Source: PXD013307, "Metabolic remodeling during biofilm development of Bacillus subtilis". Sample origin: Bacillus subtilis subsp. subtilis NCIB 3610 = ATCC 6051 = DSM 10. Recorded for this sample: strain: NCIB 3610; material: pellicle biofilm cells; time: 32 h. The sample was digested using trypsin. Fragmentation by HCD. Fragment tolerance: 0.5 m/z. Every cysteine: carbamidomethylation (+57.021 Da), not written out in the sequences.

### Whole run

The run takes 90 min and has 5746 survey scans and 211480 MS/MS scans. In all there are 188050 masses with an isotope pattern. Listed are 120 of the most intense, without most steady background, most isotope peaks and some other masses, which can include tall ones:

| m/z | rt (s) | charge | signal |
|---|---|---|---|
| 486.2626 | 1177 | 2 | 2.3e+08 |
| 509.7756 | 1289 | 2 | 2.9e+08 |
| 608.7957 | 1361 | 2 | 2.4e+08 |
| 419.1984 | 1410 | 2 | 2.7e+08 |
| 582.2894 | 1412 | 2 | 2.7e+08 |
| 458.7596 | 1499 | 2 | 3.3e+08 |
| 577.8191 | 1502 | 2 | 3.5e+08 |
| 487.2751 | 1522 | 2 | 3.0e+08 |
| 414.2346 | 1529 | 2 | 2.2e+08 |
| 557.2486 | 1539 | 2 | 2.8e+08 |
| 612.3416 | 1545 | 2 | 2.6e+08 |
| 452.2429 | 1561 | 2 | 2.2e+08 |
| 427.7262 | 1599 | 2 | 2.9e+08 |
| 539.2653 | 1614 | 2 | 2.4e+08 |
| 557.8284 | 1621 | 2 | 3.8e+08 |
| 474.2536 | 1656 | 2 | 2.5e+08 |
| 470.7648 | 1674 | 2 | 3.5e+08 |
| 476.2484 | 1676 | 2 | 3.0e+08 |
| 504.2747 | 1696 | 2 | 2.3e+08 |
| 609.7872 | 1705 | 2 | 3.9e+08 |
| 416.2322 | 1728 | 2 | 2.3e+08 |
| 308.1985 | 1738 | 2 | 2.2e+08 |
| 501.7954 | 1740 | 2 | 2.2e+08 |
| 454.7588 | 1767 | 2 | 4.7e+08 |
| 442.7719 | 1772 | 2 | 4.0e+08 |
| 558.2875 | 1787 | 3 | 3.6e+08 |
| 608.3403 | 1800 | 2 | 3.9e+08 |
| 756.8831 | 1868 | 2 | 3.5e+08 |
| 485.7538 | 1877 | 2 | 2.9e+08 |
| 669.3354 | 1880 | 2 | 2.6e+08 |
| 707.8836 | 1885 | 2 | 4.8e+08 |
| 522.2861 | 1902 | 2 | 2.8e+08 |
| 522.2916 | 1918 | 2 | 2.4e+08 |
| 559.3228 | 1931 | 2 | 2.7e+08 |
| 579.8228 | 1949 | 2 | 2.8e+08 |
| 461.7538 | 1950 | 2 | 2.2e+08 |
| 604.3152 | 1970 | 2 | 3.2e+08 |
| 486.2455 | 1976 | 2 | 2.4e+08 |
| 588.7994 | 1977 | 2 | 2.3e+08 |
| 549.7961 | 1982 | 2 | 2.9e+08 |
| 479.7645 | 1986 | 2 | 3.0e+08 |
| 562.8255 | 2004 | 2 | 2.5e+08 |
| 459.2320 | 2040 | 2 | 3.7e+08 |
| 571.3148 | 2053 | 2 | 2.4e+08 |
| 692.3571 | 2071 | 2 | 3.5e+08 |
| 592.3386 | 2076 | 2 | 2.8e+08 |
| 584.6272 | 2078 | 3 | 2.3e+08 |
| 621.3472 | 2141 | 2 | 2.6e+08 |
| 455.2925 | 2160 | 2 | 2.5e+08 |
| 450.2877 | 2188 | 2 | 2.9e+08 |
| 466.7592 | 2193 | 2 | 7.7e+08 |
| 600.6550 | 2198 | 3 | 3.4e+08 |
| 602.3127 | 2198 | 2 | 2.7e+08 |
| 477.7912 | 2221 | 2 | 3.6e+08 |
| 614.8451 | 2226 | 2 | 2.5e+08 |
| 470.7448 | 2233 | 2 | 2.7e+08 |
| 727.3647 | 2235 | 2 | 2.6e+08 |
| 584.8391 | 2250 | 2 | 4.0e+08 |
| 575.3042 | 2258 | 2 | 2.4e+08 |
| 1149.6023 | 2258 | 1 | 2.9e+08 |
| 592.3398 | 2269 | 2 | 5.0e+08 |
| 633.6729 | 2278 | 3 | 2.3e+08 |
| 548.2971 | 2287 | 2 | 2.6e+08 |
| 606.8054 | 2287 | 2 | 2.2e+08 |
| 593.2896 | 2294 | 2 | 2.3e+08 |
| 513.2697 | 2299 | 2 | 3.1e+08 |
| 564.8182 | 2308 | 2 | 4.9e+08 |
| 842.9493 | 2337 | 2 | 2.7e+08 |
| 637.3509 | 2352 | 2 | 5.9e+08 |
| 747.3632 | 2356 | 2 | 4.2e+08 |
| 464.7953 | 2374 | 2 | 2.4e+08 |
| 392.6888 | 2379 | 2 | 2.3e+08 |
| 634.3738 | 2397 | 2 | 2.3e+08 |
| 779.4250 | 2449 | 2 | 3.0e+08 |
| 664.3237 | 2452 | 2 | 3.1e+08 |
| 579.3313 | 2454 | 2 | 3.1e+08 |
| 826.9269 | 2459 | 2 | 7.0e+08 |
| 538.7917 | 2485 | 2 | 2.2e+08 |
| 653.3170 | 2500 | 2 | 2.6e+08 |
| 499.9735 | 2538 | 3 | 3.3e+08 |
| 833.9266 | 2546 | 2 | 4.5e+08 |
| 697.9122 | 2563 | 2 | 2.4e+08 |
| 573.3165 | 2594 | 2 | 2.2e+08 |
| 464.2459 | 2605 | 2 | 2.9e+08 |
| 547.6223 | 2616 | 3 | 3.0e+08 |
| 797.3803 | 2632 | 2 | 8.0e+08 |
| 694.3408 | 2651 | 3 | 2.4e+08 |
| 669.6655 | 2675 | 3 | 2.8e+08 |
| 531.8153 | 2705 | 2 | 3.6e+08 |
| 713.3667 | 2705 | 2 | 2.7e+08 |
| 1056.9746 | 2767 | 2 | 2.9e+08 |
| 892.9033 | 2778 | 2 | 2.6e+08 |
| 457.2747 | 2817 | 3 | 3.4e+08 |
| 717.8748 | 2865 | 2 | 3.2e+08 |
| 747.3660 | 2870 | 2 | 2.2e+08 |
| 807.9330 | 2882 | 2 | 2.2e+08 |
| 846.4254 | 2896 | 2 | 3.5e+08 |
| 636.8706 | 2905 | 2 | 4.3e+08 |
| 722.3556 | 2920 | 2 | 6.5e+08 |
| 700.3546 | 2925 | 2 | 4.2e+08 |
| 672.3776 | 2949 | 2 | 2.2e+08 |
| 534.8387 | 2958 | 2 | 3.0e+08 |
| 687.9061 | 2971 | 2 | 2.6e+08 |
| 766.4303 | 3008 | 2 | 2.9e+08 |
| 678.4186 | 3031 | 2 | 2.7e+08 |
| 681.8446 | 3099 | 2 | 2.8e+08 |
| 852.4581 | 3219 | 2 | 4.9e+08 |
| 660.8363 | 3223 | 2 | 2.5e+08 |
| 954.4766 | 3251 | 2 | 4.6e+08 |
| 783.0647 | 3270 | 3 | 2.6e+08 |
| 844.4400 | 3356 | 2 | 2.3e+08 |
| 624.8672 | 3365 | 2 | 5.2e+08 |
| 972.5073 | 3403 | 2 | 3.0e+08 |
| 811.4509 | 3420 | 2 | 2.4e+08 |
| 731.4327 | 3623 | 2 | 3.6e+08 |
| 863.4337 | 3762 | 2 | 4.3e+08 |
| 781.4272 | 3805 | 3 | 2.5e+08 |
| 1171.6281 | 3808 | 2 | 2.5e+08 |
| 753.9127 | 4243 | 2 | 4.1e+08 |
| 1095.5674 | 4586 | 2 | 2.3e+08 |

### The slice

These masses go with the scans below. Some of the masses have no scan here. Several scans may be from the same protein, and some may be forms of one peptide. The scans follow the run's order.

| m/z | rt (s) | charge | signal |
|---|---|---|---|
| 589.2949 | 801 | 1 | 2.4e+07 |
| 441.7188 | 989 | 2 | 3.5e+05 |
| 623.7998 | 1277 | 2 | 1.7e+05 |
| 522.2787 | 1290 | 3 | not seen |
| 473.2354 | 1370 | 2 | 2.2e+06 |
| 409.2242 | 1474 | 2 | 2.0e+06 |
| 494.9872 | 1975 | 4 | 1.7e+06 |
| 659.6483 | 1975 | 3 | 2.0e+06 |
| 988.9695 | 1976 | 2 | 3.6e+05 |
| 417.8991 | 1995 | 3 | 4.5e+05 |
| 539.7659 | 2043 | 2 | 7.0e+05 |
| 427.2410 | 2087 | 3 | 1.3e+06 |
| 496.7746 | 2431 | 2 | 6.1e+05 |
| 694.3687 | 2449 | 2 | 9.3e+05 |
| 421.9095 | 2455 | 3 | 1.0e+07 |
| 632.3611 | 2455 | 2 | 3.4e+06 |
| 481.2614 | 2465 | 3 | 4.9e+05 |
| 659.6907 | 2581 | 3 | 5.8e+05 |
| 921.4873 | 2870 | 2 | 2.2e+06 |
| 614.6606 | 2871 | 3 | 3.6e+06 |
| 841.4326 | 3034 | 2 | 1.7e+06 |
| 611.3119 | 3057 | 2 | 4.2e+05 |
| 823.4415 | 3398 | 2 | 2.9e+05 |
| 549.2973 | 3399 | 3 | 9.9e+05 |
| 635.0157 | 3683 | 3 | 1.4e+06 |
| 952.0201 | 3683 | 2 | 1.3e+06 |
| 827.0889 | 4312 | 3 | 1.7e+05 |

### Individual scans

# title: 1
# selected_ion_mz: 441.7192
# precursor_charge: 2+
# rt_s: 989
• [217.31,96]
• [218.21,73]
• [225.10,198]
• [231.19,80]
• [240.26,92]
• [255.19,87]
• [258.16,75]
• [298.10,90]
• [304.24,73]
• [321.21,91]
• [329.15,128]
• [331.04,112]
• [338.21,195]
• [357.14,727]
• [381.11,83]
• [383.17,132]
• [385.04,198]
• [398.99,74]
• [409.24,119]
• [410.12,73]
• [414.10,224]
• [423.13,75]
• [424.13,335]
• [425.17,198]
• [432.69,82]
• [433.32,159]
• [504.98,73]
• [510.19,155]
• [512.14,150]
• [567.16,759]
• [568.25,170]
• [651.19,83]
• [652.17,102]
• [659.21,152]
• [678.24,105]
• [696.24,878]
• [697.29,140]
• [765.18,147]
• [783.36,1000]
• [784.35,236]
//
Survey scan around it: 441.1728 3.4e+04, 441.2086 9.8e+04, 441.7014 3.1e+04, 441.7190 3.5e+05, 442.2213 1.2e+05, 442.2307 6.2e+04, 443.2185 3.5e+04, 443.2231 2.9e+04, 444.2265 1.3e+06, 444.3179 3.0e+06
Likeliest peptide: VSEGTAYR (confidence 98%)
Peak labels: b3-H2O at 298.10, y2-NH3 at 321.21, y2 at 338.21, y3 at 409.24, precursor-H2O^2+ at 432.69, y4 at 510.19, y5 at 567.16, y5 M+1 at 568.25, y6-H2O at 678.24, y6 at 696.24, y6 M+1 at 697.29, y7 at 783.36, y7 M+1 at 784.35

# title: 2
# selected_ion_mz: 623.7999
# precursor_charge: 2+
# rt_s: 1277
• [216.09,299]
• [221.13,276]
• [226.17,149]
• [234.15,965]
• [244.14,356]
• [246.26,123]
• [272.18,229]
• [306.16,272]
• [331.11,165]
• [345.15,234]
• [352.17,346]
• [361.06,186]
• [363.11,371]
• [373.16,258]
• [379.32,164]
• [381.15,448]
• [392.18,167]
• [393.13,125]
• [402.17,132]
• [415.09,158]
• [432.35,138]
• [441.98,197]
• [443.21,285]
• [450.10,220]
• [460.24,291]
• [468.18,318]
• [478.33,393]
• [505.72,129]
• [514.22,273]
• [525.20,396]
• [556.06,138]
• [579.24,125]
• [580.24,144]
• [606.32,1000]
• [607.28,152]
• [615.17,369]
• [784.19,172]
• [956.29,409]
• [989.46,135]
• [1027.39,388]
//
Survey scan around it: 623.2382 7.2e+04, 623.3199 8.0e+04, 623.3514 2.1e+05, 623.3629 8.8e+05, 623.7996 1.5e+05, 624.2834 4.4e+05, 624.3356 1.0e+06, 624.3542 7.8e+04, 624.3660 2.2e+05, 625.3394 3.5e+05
Likeliest peptide: KEDVEDELNR (confidence 90%)
Peak labels: y2-NH3 at 272.18, a3 at 345.15, b3 at 373.16, y3 at 402.17, y4-NH3 at 514.22, precursor-H2O^2+ at 615.17, y8 at 989.46

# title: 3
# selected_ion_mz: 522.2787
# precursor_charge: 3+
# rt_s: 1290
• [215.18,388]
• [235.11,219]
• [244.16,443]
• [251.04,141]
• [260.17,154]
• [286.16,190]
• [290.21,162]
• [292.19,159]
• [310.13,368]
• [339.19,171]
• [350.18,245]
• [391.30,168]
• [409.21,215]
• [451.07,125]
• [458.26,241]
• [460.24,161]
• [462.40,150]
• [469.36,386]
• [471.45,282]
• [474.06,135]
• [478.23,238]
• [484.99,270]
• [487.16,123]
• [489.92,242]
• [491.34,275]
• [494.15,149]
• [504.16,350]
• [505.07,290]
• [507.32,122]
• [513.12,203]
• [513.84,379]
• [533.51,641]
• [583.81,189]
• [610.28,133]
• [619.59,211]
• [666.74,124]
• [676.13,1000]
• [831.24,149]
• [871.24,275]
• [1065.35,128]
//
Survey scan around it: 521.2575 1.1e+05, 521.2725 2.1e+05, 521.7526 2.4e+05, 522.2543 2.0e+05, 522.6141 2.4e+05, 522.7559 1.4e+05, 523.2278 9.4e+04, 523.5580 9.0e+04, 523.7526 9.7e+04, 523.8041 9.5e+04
Likeliest peptide: TIIATPHHNNGVYK (confidence 99%)
Peak labels: b2 at 215.18, y2-H2O at 292.19, y2 at 310.13, y3 at 409.21, y12^3+ at 451.07, y9^2+ at 533.51, y10^2+ at 583.81, y11-H2O^2+ at 610.28, y11^2+ or b12-H2O^2+ at 619.59, y12^2+ at 676.13, y7 at 831.24, y9 at 1065.35

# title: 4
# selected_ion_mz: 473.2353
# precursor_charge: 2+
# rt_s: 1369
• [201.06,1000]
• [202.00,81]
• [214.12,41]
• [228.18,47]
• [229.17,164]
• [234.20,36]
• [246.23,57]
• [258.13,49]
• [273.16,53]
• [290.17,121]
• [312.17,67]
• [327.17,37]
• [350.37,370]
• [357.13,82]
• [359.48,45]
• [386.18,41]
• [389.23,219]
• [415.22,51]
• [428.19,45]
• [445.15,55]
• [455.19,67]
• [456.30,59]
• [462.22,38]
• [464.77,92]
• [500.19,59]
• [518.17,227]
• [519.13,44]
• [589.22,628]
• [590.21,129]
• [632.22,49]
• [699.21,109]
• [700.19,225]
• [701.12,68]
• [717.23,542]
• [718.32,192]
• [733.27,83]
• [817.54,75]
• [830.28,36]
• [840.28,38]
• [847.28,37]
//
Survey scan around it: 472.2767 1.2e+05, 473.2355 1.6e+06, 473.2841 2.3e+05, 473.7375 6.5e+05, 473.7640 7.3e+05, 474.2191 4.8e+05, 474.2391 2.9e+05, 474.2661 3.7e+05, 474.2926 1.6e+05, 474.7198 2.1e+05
Likeliest peptide: DIQAEVDR (confidence 99%)
Peak labels: a2 at 201.06, b2 at 229.17, y2-NH3 at 273.16, y2 at 290.17, y6-H2O^2+ at 350.37, b3 at 357.13, y3 at 389.23, b4 at 428.19, y4-H2O at 500.19, y4 at 518.17, y4 M+1 at 519.13, y5 at 589.22, y5 M+1 at 590.21, y6-H2O at 699.21, y6-NH3 at 700.19, y6-NH3 M+1 at 701.12, y6 at 717.23, y6 M+1 at 718.32, y7 at 830.28

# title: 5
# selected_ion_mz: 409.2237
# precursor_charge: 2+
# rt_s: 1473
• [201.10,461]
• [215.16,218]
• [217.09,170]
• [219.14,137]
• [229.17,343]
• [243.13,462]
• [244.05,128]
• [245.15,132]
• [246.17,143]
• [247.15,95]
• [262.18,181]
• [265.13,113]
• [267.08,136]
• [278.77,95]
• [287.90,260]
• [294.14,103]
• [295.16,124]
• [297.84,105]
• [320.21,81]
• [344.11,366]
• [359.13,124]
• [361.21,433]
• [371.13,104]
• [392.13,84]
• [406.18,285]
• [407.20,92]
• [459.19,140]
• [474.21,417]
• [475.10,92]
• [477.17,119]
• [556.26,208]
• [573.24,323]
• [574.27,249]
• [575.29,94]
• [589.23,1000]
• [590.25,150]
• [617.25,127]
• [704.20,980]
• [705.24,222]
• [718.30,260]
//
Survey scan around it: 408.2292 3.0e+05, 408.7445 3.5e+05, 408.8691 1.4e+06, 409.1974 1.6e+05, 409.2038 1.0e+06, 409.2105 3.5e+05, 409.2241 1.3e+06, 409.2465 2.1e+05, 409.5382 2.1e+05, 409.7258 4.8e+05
Likeliest peptide: LDDIVSR (confidence 85%); else another sequence or form (confidence 15%)
Peak labels: a2 at 201.10, b2 at 229.17, y2-NH3 at 245.15, y2 at 262.18, y5^2+ at 295.16, b3 at 344.11, y3 at 361.21, y4 at 474.21, y4 M+1 at 475.10, b5 at 556.26, y5 at 589.23, y5 M+1 at 590.25, y6 at 704.20, y6 M+1 at 705.24

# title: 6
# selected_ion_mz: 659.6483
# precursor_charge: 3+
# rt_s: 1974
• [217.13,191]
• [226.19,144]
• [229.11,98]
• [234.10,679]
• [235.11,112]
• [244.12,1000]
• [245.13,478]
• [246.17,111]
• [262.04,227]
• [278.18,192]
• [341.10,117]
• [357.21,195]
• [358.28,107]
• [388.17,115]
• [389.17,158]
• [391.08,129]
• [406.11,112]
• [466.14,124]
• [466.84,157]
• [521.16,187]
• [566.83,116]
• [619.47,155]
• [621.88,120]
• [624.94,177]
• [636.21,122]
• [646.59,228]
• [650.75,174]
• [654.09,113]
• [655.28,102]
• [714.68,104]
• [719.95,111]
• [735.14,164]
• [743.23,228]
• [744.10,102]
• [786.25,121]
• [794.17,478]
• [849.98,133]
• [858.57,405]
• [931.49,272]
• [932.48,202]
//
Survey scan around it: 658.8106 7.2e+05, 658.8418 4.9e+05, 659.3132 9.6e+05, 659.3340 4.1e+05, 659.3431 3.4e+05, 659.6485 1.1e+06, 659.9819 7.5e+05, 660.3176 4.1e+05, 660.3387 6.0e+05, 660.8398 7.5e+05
Likeliest peptide: NFETGHGRFPVVDDQMK (confidence 99%)
Peak labels: a2 at 234.10, b2-H2O at 244.12, b2 at 262.04, y2 at 278.18, y3-H2O at 388.17, b3 at 391.08, y3 at 406.11, y8^2+ at 466.14, y4 at 521.16, b11^2+ or y16^3+ at 621.88, y5 at 636.21, y11^2+ at 646.59, y12^2+ at 714.68, b13-H2O^2+ at 719.95, y6 at 735.14, b7 at 743.23, b7 M+1 at 744.10, b14^2+ at 786.25, y14^2+ at 794.17, y15^2+ at 858.57

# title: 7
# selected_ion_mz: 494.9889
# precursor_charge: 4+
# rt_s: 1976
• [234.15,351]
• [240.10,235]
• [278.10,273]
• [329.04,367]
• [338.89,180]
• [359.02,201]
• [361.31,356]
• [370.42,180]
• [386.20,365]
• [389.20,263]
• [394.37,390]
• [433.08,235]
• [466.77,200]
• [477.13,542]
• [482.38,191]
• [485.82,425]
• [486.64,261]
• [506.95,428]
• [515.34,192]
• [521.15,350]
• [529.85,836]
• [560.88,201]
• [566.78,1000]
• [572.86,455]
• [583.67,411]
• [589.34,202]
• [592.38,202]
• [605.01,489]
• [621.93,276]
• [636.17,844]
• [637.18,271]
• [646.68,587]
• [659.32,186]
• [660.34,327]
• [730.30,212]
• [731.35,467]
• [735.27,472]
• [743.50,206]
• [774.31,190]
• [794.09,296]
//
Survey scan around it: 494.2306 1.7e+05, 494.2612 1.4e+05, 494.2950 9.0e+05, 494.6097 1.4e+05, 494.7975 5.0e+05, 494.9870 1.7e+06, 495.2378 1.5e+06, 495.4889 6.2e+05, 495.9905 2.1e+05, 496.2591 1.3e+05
The same neutral mass as scan 6, in a different charge state and at about the same time. The peaks in common include that scan's y2, y4, y5, y6, y11^2+ and y14^2+.
Likeliest peptide: NFETGHGRFPVVDDQMK (confidence 99%)
Peak labels: a2 at 234.15, y2 at 278.10, y3-NH3 at 389.20, y12^3+ at 477.13, y4 at 521.15, y14^3+ at 529.85, b11^2+ or y16^3+ at 621.93, y5 at 636.17, y5 M+1 at 637.18, y11^2+ at 646.68, y6 at 735.27, y13^2+ at 743.50, y14^2+ at 794.09

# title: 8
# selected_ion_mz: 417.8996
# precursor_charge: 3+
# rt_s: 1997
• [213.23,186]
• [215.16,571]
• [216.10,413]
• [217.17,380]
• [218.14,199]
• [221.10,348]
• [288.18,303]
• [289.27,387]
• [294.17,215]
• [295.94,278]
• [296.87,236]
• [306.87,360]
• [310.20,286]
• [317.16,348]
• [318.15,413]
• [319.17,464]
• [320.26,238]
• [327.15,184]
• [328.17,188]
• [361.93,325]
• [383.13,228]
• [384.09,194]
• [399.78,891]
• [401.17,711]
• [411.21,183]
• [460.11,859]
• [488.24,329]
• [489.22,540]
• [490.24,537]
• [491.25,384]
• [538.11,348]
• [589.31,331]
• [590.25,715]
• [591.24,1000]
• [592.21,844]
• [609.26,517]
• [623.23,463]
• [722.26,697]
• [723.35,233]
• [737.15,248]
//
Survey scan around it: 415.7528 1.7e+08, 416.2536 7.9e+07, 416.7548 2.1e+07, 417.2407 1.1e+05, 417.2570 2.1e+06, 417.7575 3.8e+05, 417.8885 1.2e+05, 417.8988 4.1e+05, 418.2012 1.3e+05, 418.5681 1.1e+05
Likeliest peptide: GYIPVIAHPER (confidence 99%)
Peak labels: b2 at 221.10, y6^2+ at 361.93, y3-H2O at 383.13, y3 at 401.17, y7^2+ at 411.21, y8^2+ at 460.11, y4 at 538.11, y5 at 609.26, y6 at 722.26, y6 M+1 at 723.35

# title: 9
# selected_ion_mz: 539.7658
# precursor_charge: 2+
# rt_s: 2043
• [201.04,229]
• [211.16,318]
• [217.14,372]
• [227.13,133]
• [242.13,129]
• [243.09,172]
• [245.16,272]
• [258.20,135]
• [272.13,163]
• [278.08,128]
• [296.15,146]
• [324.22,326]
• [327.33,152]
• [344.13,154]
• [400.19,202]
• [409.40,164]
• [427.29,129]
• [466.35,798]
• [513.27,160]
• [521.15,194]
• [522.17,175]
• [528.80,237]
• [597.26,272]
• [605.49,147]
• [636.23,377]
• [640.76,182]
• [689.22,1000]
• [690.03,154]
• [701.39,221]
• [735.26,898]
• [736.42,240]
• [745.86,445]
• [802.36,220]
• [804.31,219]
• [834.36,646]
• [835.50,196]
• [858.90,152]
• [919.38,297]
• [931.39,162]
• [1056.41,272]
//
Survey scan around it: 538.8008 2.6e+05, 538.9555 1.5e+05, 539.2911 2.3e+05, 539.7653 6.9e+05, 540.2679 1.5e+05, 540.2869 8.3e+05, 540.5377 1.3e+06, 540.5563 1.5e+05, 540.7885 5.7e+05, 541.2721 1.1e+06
Compared with scan 6, this peptide measures about 898.41 Da lighter. The peaks in common include that scan's y2, y4, y5, y6 and y8^2+.
Likeliest peptide: FPVVDDQMK (confidence 99%)
Peak labels: a2 at 217.14, b2-H2O at 227.13, b2 at 245.16, y2 at 278.08, b3 at 344.13, y8^2+ at 466.35, y4 at 521.15, y5 at 636.23, y6 at 735.26, y6 M+1 at 736.42, y7 at 834.36, y7 M+1 at 835.50, y8 at 931.39

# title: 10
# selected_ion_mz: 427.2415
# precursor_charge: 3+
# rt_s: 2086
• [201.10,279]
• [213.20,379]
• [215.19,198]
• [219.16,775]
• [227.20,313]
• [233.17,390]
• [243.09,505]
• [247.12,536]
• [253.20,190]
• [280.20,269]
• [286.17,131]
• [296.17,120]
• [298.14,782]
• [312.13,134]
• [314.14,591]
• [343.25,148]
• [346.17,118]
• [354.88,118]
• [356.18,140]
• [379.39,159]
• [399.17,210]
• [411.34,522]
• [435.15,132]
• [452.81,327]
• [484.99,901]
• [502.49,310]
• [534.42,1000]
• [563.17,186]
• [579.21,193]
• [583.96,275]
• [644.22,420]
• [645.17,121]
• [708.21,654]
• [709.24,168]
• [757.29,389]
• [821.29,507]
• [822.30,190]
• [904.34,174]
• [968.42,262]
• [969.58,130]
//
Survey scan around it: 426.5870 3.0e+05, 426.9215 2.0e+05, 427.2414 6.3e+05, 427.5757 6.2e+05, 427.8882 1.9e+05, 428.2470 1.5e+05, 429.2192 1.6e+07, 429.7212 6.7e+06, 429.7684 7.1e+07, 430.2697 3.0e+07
Likeliest peptide: IVVFIEEM(+15.99)RK (confidence 99%)
Peak labels: b2 at 213.20, b3 at 312.13, y5^2+ at 354.88, y6^2+ at 411.34, y7^2+ at 484.99, y8^2+ at 534.42, y4 at 579.21, y9^2+ at 583.96, y5 at 708.21, y5 M+1 at 709.24, y6 at 821.29, y6 M+1 at 822.30, y7 at 968.42, y7 M+1 at 969.58

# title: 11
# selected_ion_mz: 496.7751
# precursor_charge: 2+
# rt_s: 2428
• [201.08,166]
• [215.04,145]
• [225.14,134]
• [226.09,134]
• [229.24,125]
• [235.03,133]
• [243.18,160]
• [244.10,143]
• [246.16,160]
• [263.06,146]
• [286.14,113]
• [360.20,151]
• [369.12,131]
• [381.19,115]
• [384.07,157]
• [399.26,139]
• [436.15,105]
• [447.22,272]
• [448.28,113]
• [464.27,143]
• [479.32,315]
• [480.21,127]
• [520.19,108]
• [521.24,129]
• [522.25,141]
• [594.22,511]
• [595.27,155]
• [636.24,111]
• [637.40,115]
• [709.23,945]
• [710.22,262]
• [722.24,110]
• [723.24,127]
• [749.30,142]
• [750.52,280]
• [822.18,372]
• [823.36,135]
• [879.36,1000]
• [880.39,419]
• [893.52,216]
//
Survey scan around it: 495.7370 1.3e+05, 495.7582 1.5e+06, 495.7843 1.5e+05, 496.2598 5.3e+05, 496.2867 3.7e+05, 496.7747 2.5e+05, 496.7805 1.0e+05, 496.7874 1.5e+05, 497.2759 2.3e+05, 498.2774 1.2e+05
Likeliest peptide: LGLDFSNVK (confidence 99%)
Peak labels: y2 at 246.16, y3 at 360.20, b4-H2O at 381.19, b4 at 399.26, y4 at 447.22, y4 M+1 at 448.28, y5 at 594.22, y5 M+1 at 595.27, y6 at 709.23, y6 M+1 at 710.22, y7 at 822.18, y7 M+1 at 823.36, y8 at 879.36, y8 M+1 at 880.39

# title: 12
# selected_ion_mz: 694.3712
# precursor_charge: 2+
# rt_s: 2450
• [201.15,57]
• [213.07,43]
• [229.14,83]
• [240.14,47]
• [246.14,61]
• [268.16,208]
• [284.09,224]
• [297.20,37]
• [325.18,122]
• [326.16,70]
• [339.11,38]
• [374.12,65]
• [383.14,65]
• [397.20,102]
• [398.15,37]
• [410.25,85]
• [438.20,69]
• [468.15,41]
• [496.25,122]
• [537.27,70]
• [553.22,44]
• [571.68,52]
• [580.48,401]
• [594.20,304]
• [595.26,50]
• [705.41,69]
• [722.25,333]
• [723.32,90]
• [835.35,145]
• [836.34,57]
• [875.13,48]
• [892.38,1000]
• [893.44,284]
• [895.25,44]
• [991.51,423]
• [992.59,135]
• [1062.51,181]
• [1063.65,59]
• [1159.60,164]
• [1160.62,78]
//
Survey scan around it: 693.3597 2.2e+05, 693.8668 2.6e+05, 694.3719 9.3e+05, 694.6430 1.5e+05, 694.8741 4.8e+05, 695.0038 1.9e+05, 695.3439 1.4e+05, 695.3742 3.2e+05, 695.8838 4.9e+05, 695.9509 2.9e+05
Likeliest peptide: NAGVTQYASVLHK (confidence 90%)
Peak labels: y2 at 284.09, b4-NH3 at 325.18, y3 at 397.20, y3 M+1 at 398.15, y4 at 496.25, b6-H2O at 553.22, b9 at 892.38, b9 M+1 at 893.44, b10 at 991.51, b10 M+1 at 992.59

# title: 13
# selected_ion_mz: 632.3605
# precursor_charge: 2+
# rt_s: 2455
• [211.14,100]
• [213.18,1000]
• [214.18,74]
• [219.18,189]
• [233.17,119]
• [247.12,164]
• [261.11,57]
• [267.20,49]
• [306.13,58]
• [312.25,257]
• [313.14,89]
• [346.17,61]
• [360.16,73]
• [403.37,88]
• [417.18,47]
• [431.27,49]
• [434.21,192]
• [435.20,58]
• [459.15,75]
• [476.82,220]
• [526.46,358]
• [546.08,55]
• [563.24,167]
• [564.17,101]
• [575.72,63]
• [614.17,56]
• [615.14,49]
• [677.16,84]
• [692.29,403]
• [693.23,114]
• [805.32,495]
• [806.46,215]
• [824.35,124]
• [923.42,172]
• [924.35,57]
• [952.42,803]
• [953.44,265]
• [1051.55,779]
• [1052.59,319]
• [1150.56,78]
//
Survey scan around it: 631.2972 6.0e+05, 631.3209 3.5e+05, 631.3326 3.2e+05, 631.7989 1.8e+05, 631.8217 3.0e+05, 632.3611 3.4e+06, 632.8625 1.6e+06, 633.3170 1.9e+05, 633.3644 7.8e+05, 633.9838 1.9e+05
Compared with scan 10, the neutral mass is about 16.00 Da lighter. Shared peaks include that scan's b2 and b3. Shifted by that mass, divided by the ion's charge: scan 10's y4 to 563.24, y5 to 692.29, y6 to 805.32, y6^2+ to 403.37, y7 to 952.42.
Likeliest peptide: IVVFIEEMRK (confidence 99%)
Peak labels: b2 at 213.18, b3 at 312.25, y6^2+ at 403.37, y3-NH3 at 417.18, a4 at 431.27, y3 at 434.21, y3 M+1 at 435.20, b4 at 459.15, y7^2+ at 476.82, y8^2+ at 526.46, y4 at 563.24, y9^2+ at 575.72, y5 at 692.29, y5 M+1 at 693.23, y6 at 805.32, y6 M+1 at 806.46, y7 at 952.42, y7 M+1 at 953.44, y8 at 1051.55, y8 M+1 at 1052.59, y9 at 1150.56

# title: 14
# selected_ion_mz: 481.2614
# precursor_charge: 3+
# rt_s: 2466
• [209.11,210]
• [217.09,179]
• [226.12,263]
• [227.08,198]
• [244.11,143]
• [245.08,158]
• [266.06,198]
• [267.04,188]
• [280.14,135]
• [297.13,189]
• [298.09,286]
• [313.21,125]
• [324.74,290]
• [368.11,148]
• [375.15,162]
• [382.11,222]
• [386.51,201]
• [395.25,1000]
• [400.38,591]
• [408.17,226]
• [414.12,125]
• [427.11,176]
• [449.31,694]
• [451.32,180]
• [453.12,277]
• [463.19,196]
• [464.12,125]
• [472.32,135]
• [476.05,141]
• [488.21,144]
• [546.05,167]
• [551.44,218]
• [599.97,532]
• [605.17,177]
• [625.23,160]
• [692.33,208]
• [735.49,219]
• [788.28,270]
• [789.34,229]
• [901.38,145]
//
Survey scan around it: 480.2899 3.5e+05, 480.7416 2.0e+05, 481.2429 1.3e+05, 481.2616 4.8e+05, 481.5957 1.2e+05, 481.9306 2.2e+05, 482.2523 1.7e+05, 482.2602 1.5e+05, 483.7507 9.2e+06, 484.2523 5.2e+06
Likeliest peptide: ENPSLLYHLVEK (confidence 99%)
Peak labels: b2-H2O at 226.12, b2 at 244.11, a3 or y5^2+ at 313.21, y9^3+ at 368.11, y3 at 375.15, y10^3+ or b7-H2O^2+ at 400.38, y7^2+ at 451.32, y4 at 488.21, y9^2+ at 551.44, y10^2+ at 599.97, y5 at 625.23, y6 at 788.28, y7 at 901.38

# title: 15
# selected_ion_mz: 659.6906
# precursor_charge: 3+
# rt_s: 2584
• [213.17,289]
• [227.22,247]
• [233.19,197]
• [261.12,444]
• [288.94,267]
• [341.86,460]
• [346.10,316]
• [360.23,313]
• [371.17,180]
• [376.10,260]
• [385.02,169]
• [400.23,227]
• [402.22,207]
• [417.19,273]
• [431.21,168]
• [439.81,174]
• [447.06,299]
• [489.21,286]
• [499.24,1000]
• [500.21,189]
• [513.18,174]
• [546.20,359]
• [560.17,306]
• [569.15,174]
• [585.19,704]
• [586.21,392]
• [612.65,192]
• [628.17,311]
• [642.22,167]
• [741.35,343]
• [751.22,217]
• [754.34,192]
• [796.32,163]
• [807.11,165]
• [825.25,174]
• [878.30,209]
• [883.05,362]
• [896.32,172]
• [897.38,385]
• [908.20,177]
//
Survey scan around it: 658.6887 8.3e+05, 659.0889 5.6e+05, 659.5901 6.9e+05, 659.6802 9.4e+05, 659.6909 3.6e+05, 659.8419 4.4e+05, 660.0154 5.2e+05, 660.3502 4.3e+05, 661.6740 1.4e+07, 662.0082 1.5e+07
Likeliest peptide: LVEANLIHFVASDAHNVK (confidence 90%)
Peak labels: b2 at 213.17, y3 at 360.23, y15^3+ at 546.20, b10^2+ at 569.15, b14^2+ at 741.35, y16^2+ at 883.05

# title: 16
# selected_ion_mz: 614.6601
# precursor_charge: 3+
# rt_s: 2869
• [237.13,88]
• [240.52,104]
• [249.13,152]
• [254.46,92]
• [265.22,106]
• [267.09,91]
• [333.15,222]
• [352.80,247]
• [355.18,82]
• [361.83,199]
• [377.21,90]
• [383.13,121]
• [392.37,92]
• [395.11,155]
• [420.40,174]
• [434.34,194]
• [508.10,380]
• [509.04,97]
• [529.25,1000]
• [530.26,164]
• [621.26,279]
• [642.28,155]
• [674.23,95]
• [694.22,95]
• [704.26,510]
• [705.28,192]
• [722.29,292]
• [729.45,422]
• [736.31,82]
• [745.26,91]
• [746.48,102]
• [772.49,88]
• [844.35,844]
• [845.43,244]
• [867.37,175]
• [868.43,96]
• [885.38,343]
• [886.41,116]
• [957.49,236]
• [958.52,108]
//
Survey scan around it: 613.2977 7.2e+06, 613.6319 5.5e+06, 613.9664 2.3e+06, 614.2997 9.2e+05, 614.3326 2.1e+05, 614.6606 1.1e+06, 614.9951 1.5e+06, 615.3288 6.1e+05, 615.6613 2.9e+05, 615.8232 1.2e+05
Likeliest peptide: HEQILTYIDSLPVGEK (confidence 99%)
Peak labels: b2-H2O at 249.13, y5^2+ at 265.22, b2 at 267.09, y3 at 333.15, b6^2+ at 361.83, b3 at 395.11, b4 at 508.10, b4 M+1 at 509.04, y5 at 529.25, y5 M+1 at 530.26, b5 at 621.26, y6 at 642.28, b6-H2O at 704.26, b6 at 722.29, y7 at 729.45, b13-H2O^2+ at 746.48, y8 at 844.35, y8 M+1 at 845.43, b7-H2O at 867.37, b7-H2O M+1 at 868.43, b7 at 885.38, b7 M+1 at 886.41, y9 at 957.49, y9 M+1 at 958.52

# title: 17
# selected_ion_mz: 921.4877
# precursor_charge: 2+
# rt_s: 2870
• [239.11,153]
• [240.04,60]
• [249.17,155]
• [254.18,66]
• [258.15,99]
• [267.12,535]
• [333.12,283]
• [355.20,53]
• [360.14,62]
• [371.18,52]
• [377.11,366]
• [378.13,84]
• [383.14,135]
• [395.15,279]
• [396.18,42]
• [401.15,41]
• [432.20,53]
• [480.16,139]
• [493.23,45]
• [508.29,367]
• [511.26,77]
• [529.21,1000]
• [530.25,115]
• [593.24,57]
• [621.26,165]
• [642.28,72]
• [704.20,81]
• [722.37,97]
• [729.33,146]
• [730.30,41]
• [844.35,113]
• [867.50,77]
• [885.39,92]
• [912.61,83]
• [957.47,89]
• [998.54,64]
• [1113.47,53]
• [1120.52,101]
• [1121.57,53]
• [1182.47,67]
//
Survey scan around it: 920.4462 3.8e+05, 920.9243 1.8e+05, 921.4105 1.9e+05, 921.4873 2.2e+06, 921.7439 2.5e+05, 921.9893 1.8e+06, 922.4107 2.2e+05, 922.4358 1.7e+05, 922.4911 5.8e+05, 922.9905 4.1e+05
Same neutral mass as scan 16, at another charge and at about the same time. The peaks in common include that scan's b6, b7, y3, y5, y6, y7, y8 and y9.
Likeliest peptide: HEQILTYIDSLPVGEK (confidence 99%)
Peak labels: a2 at 239.11, b2-H2O at 249.17, y2-H2O at 258.15, b2 at 267.12, y3 at 333.12, b3-H2O at 377.11, b3 at 395.15, b3 M+1 at 396.18, y4 at 432.20, a4 at 480.16, b4 at 508.29, y5-H2O at 511.26, y5 at 529.21, y5 M+1 at 530.25, a5 at 593.24, b5 at 621.26, y6 at 642.28, b6-H2O at 704.20, b6 at 722.37, y7 at 729.33, y7 M+1 at 730.30, y8 at 844.35, b7-H2O at 867.50, b7 at 885.39, precursor-H2O^2+ at 912.61, y9 at 957.47, b8 at 998.54, b9 at 1113.47, y10 at 1120.52, y10 M+1 at 1121.57, b10-H2O at 1182.47

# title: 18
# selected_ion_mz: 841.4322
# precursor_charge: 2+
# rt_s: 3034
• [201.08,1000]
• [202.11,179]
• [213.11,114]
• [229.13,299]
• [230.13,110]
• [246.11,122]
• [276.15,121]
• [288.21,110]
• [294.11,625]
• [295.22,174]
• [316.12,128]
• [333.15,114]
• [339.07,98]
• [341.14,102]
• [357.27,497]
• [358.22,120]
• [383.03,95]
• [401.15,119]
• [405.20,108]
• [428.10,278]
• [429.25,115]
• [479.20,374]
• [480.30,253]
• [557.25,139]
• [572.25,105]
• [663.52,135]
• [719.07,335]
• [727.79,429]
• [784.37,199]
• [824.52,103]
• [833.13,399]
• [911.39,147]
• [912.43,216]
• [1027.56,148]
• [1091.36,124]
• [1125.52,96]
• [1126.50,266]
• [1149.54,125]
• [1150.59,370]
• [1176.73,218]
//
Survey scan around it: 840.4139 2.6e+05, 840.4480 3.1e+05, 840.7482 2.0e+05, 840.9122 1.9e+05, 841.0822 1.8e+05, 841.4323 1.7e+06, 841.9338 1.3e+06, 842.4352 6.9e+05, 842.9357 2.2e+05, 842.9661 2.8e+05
Against scan 4, this peptide measures about 736.39 Da heavier. The peaks in common include scan 4's b2, b3 and b4. Shifted by that mass: that scan's y3 to 1125.52 (y9 here).
Likeliest peptide: DIQAEVDRYIGQFK (confidence 99%)
Peak labels: a2 at 201.08, b2 at 229.13, y2-H2O at 276.15, y2 at 294.11, b3-H2O at 339.07, b3 at 357.27, b3 M+1 at 358.22, y3-NH3 at 405.20, b4 at 428.10, y4 at 479.20, b5 at 557.25, y11^2+ at 663.52, y12^2+ at 727.79, y7 at 911.39, y9 at 1125.52

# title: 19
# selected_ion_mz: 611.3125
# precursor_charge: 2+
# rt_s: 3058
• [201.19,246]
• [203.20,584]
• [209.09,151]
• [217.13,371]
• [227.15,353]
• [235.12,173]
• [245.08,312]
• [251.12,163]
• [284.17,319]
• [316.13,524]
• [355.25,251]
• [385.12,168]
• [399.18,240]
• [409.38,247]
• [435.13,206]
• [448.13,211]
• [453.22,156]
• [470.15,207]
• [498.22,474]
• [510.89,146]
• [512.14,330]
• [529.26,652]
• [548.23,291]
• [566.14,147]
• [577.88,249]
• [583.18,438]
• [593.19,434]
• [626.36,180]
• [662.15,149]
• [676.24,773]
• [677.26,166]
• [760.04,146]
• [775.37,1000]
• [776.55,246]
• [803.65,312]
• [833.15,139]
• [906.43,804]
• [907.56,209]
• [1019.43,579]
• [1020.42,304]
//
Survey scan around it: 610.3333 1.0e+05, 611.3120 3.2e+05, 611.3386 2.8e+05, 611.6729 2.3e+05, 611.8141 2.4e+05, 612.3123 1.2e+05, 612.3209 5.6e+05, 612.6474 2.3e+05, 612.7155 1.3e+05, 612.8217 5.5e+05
Likeliest peptide: AMLMVQLMER (confidence 99%)
Peak labels: b2 at 203.20, b3 at 316.13, y3 at 435.13, y4 at 548.23, y5 at 676.24, y5 M+1 at 677.26, y6 at 775.37, y6 M+1 at 776.55, y7 at 906.43, y7 M+1 at 907.56, y8 at 1019.43, y8 M+1 at 1020.42

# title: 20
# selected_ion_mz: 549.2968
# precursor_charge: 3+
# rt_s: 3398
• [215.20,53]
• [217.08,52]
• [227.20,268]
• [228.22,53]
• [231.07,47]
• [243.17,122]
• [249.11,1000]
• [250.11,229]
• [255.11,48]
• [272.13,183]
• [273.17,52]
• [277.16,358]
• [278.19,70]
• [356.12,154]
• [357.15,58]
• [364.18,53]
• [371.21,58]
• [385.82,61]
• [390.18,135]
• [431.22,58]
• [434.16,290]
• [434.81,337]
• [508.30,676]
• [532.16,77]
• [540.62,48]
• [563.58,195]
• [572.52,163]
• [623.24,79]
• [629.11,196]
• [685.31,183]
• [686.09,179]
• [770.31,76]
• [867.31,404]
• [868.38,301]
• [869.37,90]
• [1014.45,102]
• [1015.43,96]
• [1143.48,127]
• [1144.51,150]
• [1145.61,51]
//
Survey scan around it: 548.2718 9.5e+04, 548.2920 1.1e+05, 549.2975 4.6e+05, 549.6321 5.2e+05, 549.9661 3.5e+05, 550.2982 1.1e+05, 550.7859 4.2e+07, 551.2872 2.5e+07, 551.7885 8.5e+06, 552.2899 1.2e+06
Likeliest peptide: YILIEFPFDHVPR (confidence 99%)
Peak labels: a2 at 249.11, y2 at 272.13, b2 at 277.16, y3 at 371.21, y6^2+ at 385.82, b3 or b6^2+ at 390.18, y7^2+ at 434.16, y4 at 508.30, y9^2+ at 572.52, y5 at 623.24, y11^2+ at 685.31, y6 at 770.31, y7 at 867.31, y8 at 1014.45, y9 at 1143.48

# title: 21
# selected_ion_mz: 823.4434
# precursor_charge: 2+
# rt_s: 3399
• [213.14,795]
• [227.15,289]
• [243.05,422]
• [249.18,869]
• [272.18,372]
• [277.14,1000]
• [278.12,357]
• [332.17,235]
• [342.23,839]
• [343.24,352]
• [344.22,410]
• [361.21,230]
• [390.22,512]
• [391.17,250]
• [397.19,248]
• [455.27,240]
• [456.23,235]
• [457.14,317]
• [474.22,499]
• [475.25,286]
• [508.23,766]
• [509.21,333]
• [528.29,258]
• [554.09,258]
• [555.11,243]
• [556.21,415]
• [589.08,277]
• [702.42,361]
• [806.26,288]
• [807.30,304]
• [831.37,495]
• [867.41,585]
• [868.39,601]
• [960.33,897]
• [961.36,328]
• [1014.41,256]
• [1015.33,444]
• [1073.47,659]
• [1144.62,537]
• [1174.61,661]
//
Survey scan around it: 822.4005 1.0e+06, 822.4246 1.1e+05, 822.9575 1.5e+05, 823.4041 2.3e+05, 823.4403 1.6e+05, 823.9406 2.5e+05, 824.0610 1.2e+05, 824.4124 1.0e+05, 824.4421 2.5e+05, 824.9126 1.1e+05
The same neutral mass as scan 20, at another charge and at about the same time. Shared peaks include scan 20's b2, y2, y4, y7 and y8.
Likeliest peptide: YILIEFPFDHVPR (confidence 99%)
Peak labels: a2 at 249.18, y2 at 272.18, b2 at 277.14, b3 at 390.22, y4 at 508.23, y4 M+1 at 509.21, y7 at 867.41, y8 at 1014.41

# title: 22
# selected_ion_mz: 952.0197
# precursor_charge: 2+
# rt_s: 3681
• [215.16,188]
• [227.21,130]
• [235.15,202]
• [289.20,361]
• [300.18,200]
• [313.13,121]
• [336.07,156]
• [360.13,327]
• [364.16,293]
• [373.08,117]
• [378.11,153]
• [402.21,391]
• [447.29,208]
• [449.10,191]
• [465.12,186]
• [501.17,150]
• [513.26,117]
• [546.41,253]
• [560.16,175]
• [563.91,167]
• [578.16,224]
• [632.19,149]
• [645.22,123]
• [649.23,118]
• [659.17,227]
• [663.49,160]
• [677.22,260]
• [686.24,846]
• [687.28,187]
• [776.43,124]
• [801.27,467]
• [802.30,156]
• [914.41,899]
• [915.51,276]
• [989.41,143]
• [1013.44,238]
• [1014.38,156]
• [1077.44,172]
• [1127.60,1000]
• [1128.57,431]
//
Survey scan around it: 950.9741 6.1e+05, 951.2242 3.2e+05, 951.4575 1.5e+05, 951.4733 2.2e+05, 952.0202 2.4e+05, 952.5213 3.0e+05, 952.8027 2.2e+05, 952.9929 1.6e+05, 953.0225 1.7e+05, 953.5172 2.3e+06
Likeliest peptide: LTYAEVVNVIDGQVLGGR (confidence 99%)
Peak labels: b2 at 215.16, y3 at 289.20, b3-H2O at 360.13, b3 at 378.11, y4 at 402.21, b4 at 449.10, y5 at 501.17, b5-H2O at 560.16, b5 at 578.16, a6 at 649.23, b6-H2O at 659.17, y13^2+ at 663.49, b6 at 677.22, y7 at 686.24, y7 M+1 at 687.28, b7 at 776.43, y8 at 801.27, y8 M+1 at 802.30, y9 at 914.41, y9 M+1 at 915.51, b9 at 989.41, y10 at 1013.44, y10 M+1 at 1014.38, y11 at 1127.60, y11 M+1 at 1128.57

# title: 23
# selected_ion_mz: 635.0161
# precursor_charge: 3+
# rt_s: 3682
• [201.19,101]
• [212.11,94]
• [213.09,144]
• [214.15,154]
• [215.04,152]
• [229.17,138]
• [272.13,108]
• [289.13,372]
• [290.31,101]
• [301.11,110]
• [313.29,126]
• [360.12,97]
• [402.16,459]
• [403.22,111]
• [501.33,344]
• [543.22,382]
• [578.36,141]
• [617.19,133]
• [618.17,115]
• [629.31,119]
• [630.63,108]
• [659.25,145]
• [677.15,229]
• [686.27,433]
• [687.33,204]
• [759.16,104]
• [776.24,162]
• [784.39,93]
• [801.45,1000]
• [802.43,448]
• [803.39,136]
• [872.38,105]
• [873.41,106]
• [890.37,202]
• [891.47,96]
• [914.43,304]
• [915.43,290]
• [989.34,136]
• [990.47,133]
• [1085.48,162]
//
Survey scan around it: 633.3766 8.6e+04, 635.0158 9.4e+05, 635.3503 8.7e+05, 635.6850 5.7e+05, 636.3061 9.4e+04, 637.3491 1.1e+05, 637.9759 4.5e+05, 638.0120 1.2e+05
The same neutral mass as scan 22, in a different charge state and at about the same time. Recurring here: scan 22's b7, b9, y3, y4, y5, y7, y8 and y9.
Likeliest peptide: LTYAEVVNVIDGQVLGGR (confidence 99%)
Peak labels: y2-H2O at 214.15, y3-NH3 at 272.13, y3 at 289.13, b3-H2O at 360.12, y4 at 402.16, y4 M+1 at 403.22, y5 at 501.33, b5 at 578.36, y6 at 629.31, b6-H2O at 659.25, b6 at 677.15, y7 at 686.27, y7 M+1 at 687.33, b7 at 776.24, y8-NH3 at 784.39, y8 at 801.45, y8 M+1 at 802.43, b8-H2O at 872.38, b8-NH3 at 873.41, b8 at 890.37, b8 M+1 at 891.47, y9 at 914.43, b9 at 989.34

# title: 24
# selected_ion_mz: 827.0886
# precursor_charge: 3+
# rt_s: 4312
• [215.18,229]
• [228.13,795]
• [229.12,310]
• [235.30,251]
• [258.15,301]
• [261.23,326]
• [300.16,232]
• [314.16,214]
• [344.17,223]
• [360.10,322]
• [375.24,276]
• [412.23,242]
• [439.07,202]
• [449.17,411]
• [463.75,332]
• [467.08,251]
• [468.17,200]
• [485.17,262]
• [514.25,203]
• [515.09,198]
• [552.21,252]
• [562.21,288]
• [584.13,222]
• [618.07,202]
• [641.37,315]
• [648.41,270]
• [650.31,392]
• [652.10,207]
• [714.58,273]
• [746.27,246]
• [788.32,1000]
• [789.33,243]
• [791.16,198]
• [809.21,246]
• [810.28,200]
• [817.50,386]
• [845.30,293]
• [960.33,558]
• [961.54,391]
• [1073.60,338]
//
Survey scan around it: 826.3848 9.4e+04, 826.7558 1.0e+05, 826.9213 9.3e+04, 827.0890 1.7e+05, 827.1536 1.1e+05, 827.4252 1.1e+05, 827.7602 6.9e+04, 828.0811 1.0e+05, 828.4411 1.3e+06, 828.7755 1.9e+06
Likeliest peptide: no confident match

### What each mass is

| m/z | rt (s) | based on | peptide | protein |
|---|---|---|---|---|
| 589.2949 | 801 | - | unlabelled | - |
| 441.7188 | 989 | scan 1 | VSEGTAYR | ytoI |
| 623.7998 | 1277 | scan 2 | KEDVEDELNR | rsbRD |
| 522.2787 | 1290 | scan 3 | TIIATPHHNNGVYK | ywqE |
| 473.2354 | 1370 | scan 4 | DIQAEVDR | ypjD |
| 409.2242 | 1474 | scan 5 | LDDIVSR | ytoI |
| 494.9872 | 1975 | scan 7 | NFETGHGRFPVVDDQMK | ytoI |
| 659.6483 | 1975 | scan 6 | NFETGHGRFPVVDDQMK | ytoI |
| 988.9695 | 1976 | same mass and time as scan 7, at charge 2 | NFETGHGRFPVVDDQMK | ytoI |
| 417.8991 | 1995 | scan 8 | GYIPVIAHPER | ywqE |
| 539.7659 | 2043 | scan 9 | FPVVDDQMK | ytoI |
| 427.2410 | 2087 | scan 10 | IVVFIEEM(+15.99)RK | 2-hydroxymuconate tautomerase (A0AC61YYG8) |
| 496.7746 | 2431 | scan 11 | LGLDFSNVK | rsbRD |
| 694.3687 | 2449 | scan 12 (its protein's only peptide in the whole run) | NAGVTQYASVLHK | comQ (rests on one peptide) |
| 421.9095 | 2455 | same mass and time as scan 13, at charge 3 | IVVFIEEMRK | 2-hydroxymuconate tautomerase (A0AC61YYG8) |
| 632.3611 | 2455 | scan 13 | IVVFIEEMRK | 2-hydroxymuconate tautomerase (A0AC61YYG8) |
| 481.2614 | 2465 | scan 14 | ENPSLLYHLVEK | ywqE |
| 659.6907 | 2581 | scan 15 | LVEANLIHFVASDAHNVK | ywqE |
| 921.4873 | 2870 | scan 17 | HEQILTYIDSLPVGEK | ytoI |
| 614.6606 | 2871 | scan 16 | HEQILTYIDSLPVGEK | ytoI |
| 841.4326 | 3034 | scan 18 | DIQAEVDRYIGQFK | ypjD |
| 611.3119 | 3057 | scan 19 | AMLMVQLMER | ytoI |
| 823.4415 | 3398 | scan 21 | YILIEFPFDHVPR | ywqE |
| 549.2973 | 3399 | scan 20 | YILIEFPFDHVPR | ywqE |
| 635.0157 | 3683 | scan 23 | LTYAEVVNVIDGQVLGGR | ytoI |
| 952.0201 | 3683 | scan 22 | LTYAEVVNVIDGQVLGGR | ytoI |
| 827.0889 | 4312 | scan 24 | unlabelled | - |

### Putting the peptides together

- Scans 1, 5, 6, 7, 9, 16, 17, 19, 22 and 23: 7 peptides of Uncharacterized protein YtoI (ytoI, O34921). These scans cover residues 5-20, 32-39, 72-89, 217-233, 319-325 and 429-438 of its 439 residues.
- Scans 2 and 11: 2 peptides of RsbT co-antagonist protein RsbRD (rsbRD, P54504). These scans cover residues 60-69 and 251-259 of its 278 residues.
- Scans 3, 8, 14, 15, 20 and 21: 5 peptides of Tyrosine-protein phosphatase YwqE (ywqE, P96717). These scans cover residues 36-49, 104-116, 129-139, 145-156 and 182-199 of its 254 residues.
- Scans 4 and 18: 2 peptides of Uncharacterized protein YpjD (ypjD, P42979). These scans cover residues 8-21 of its 111 residues.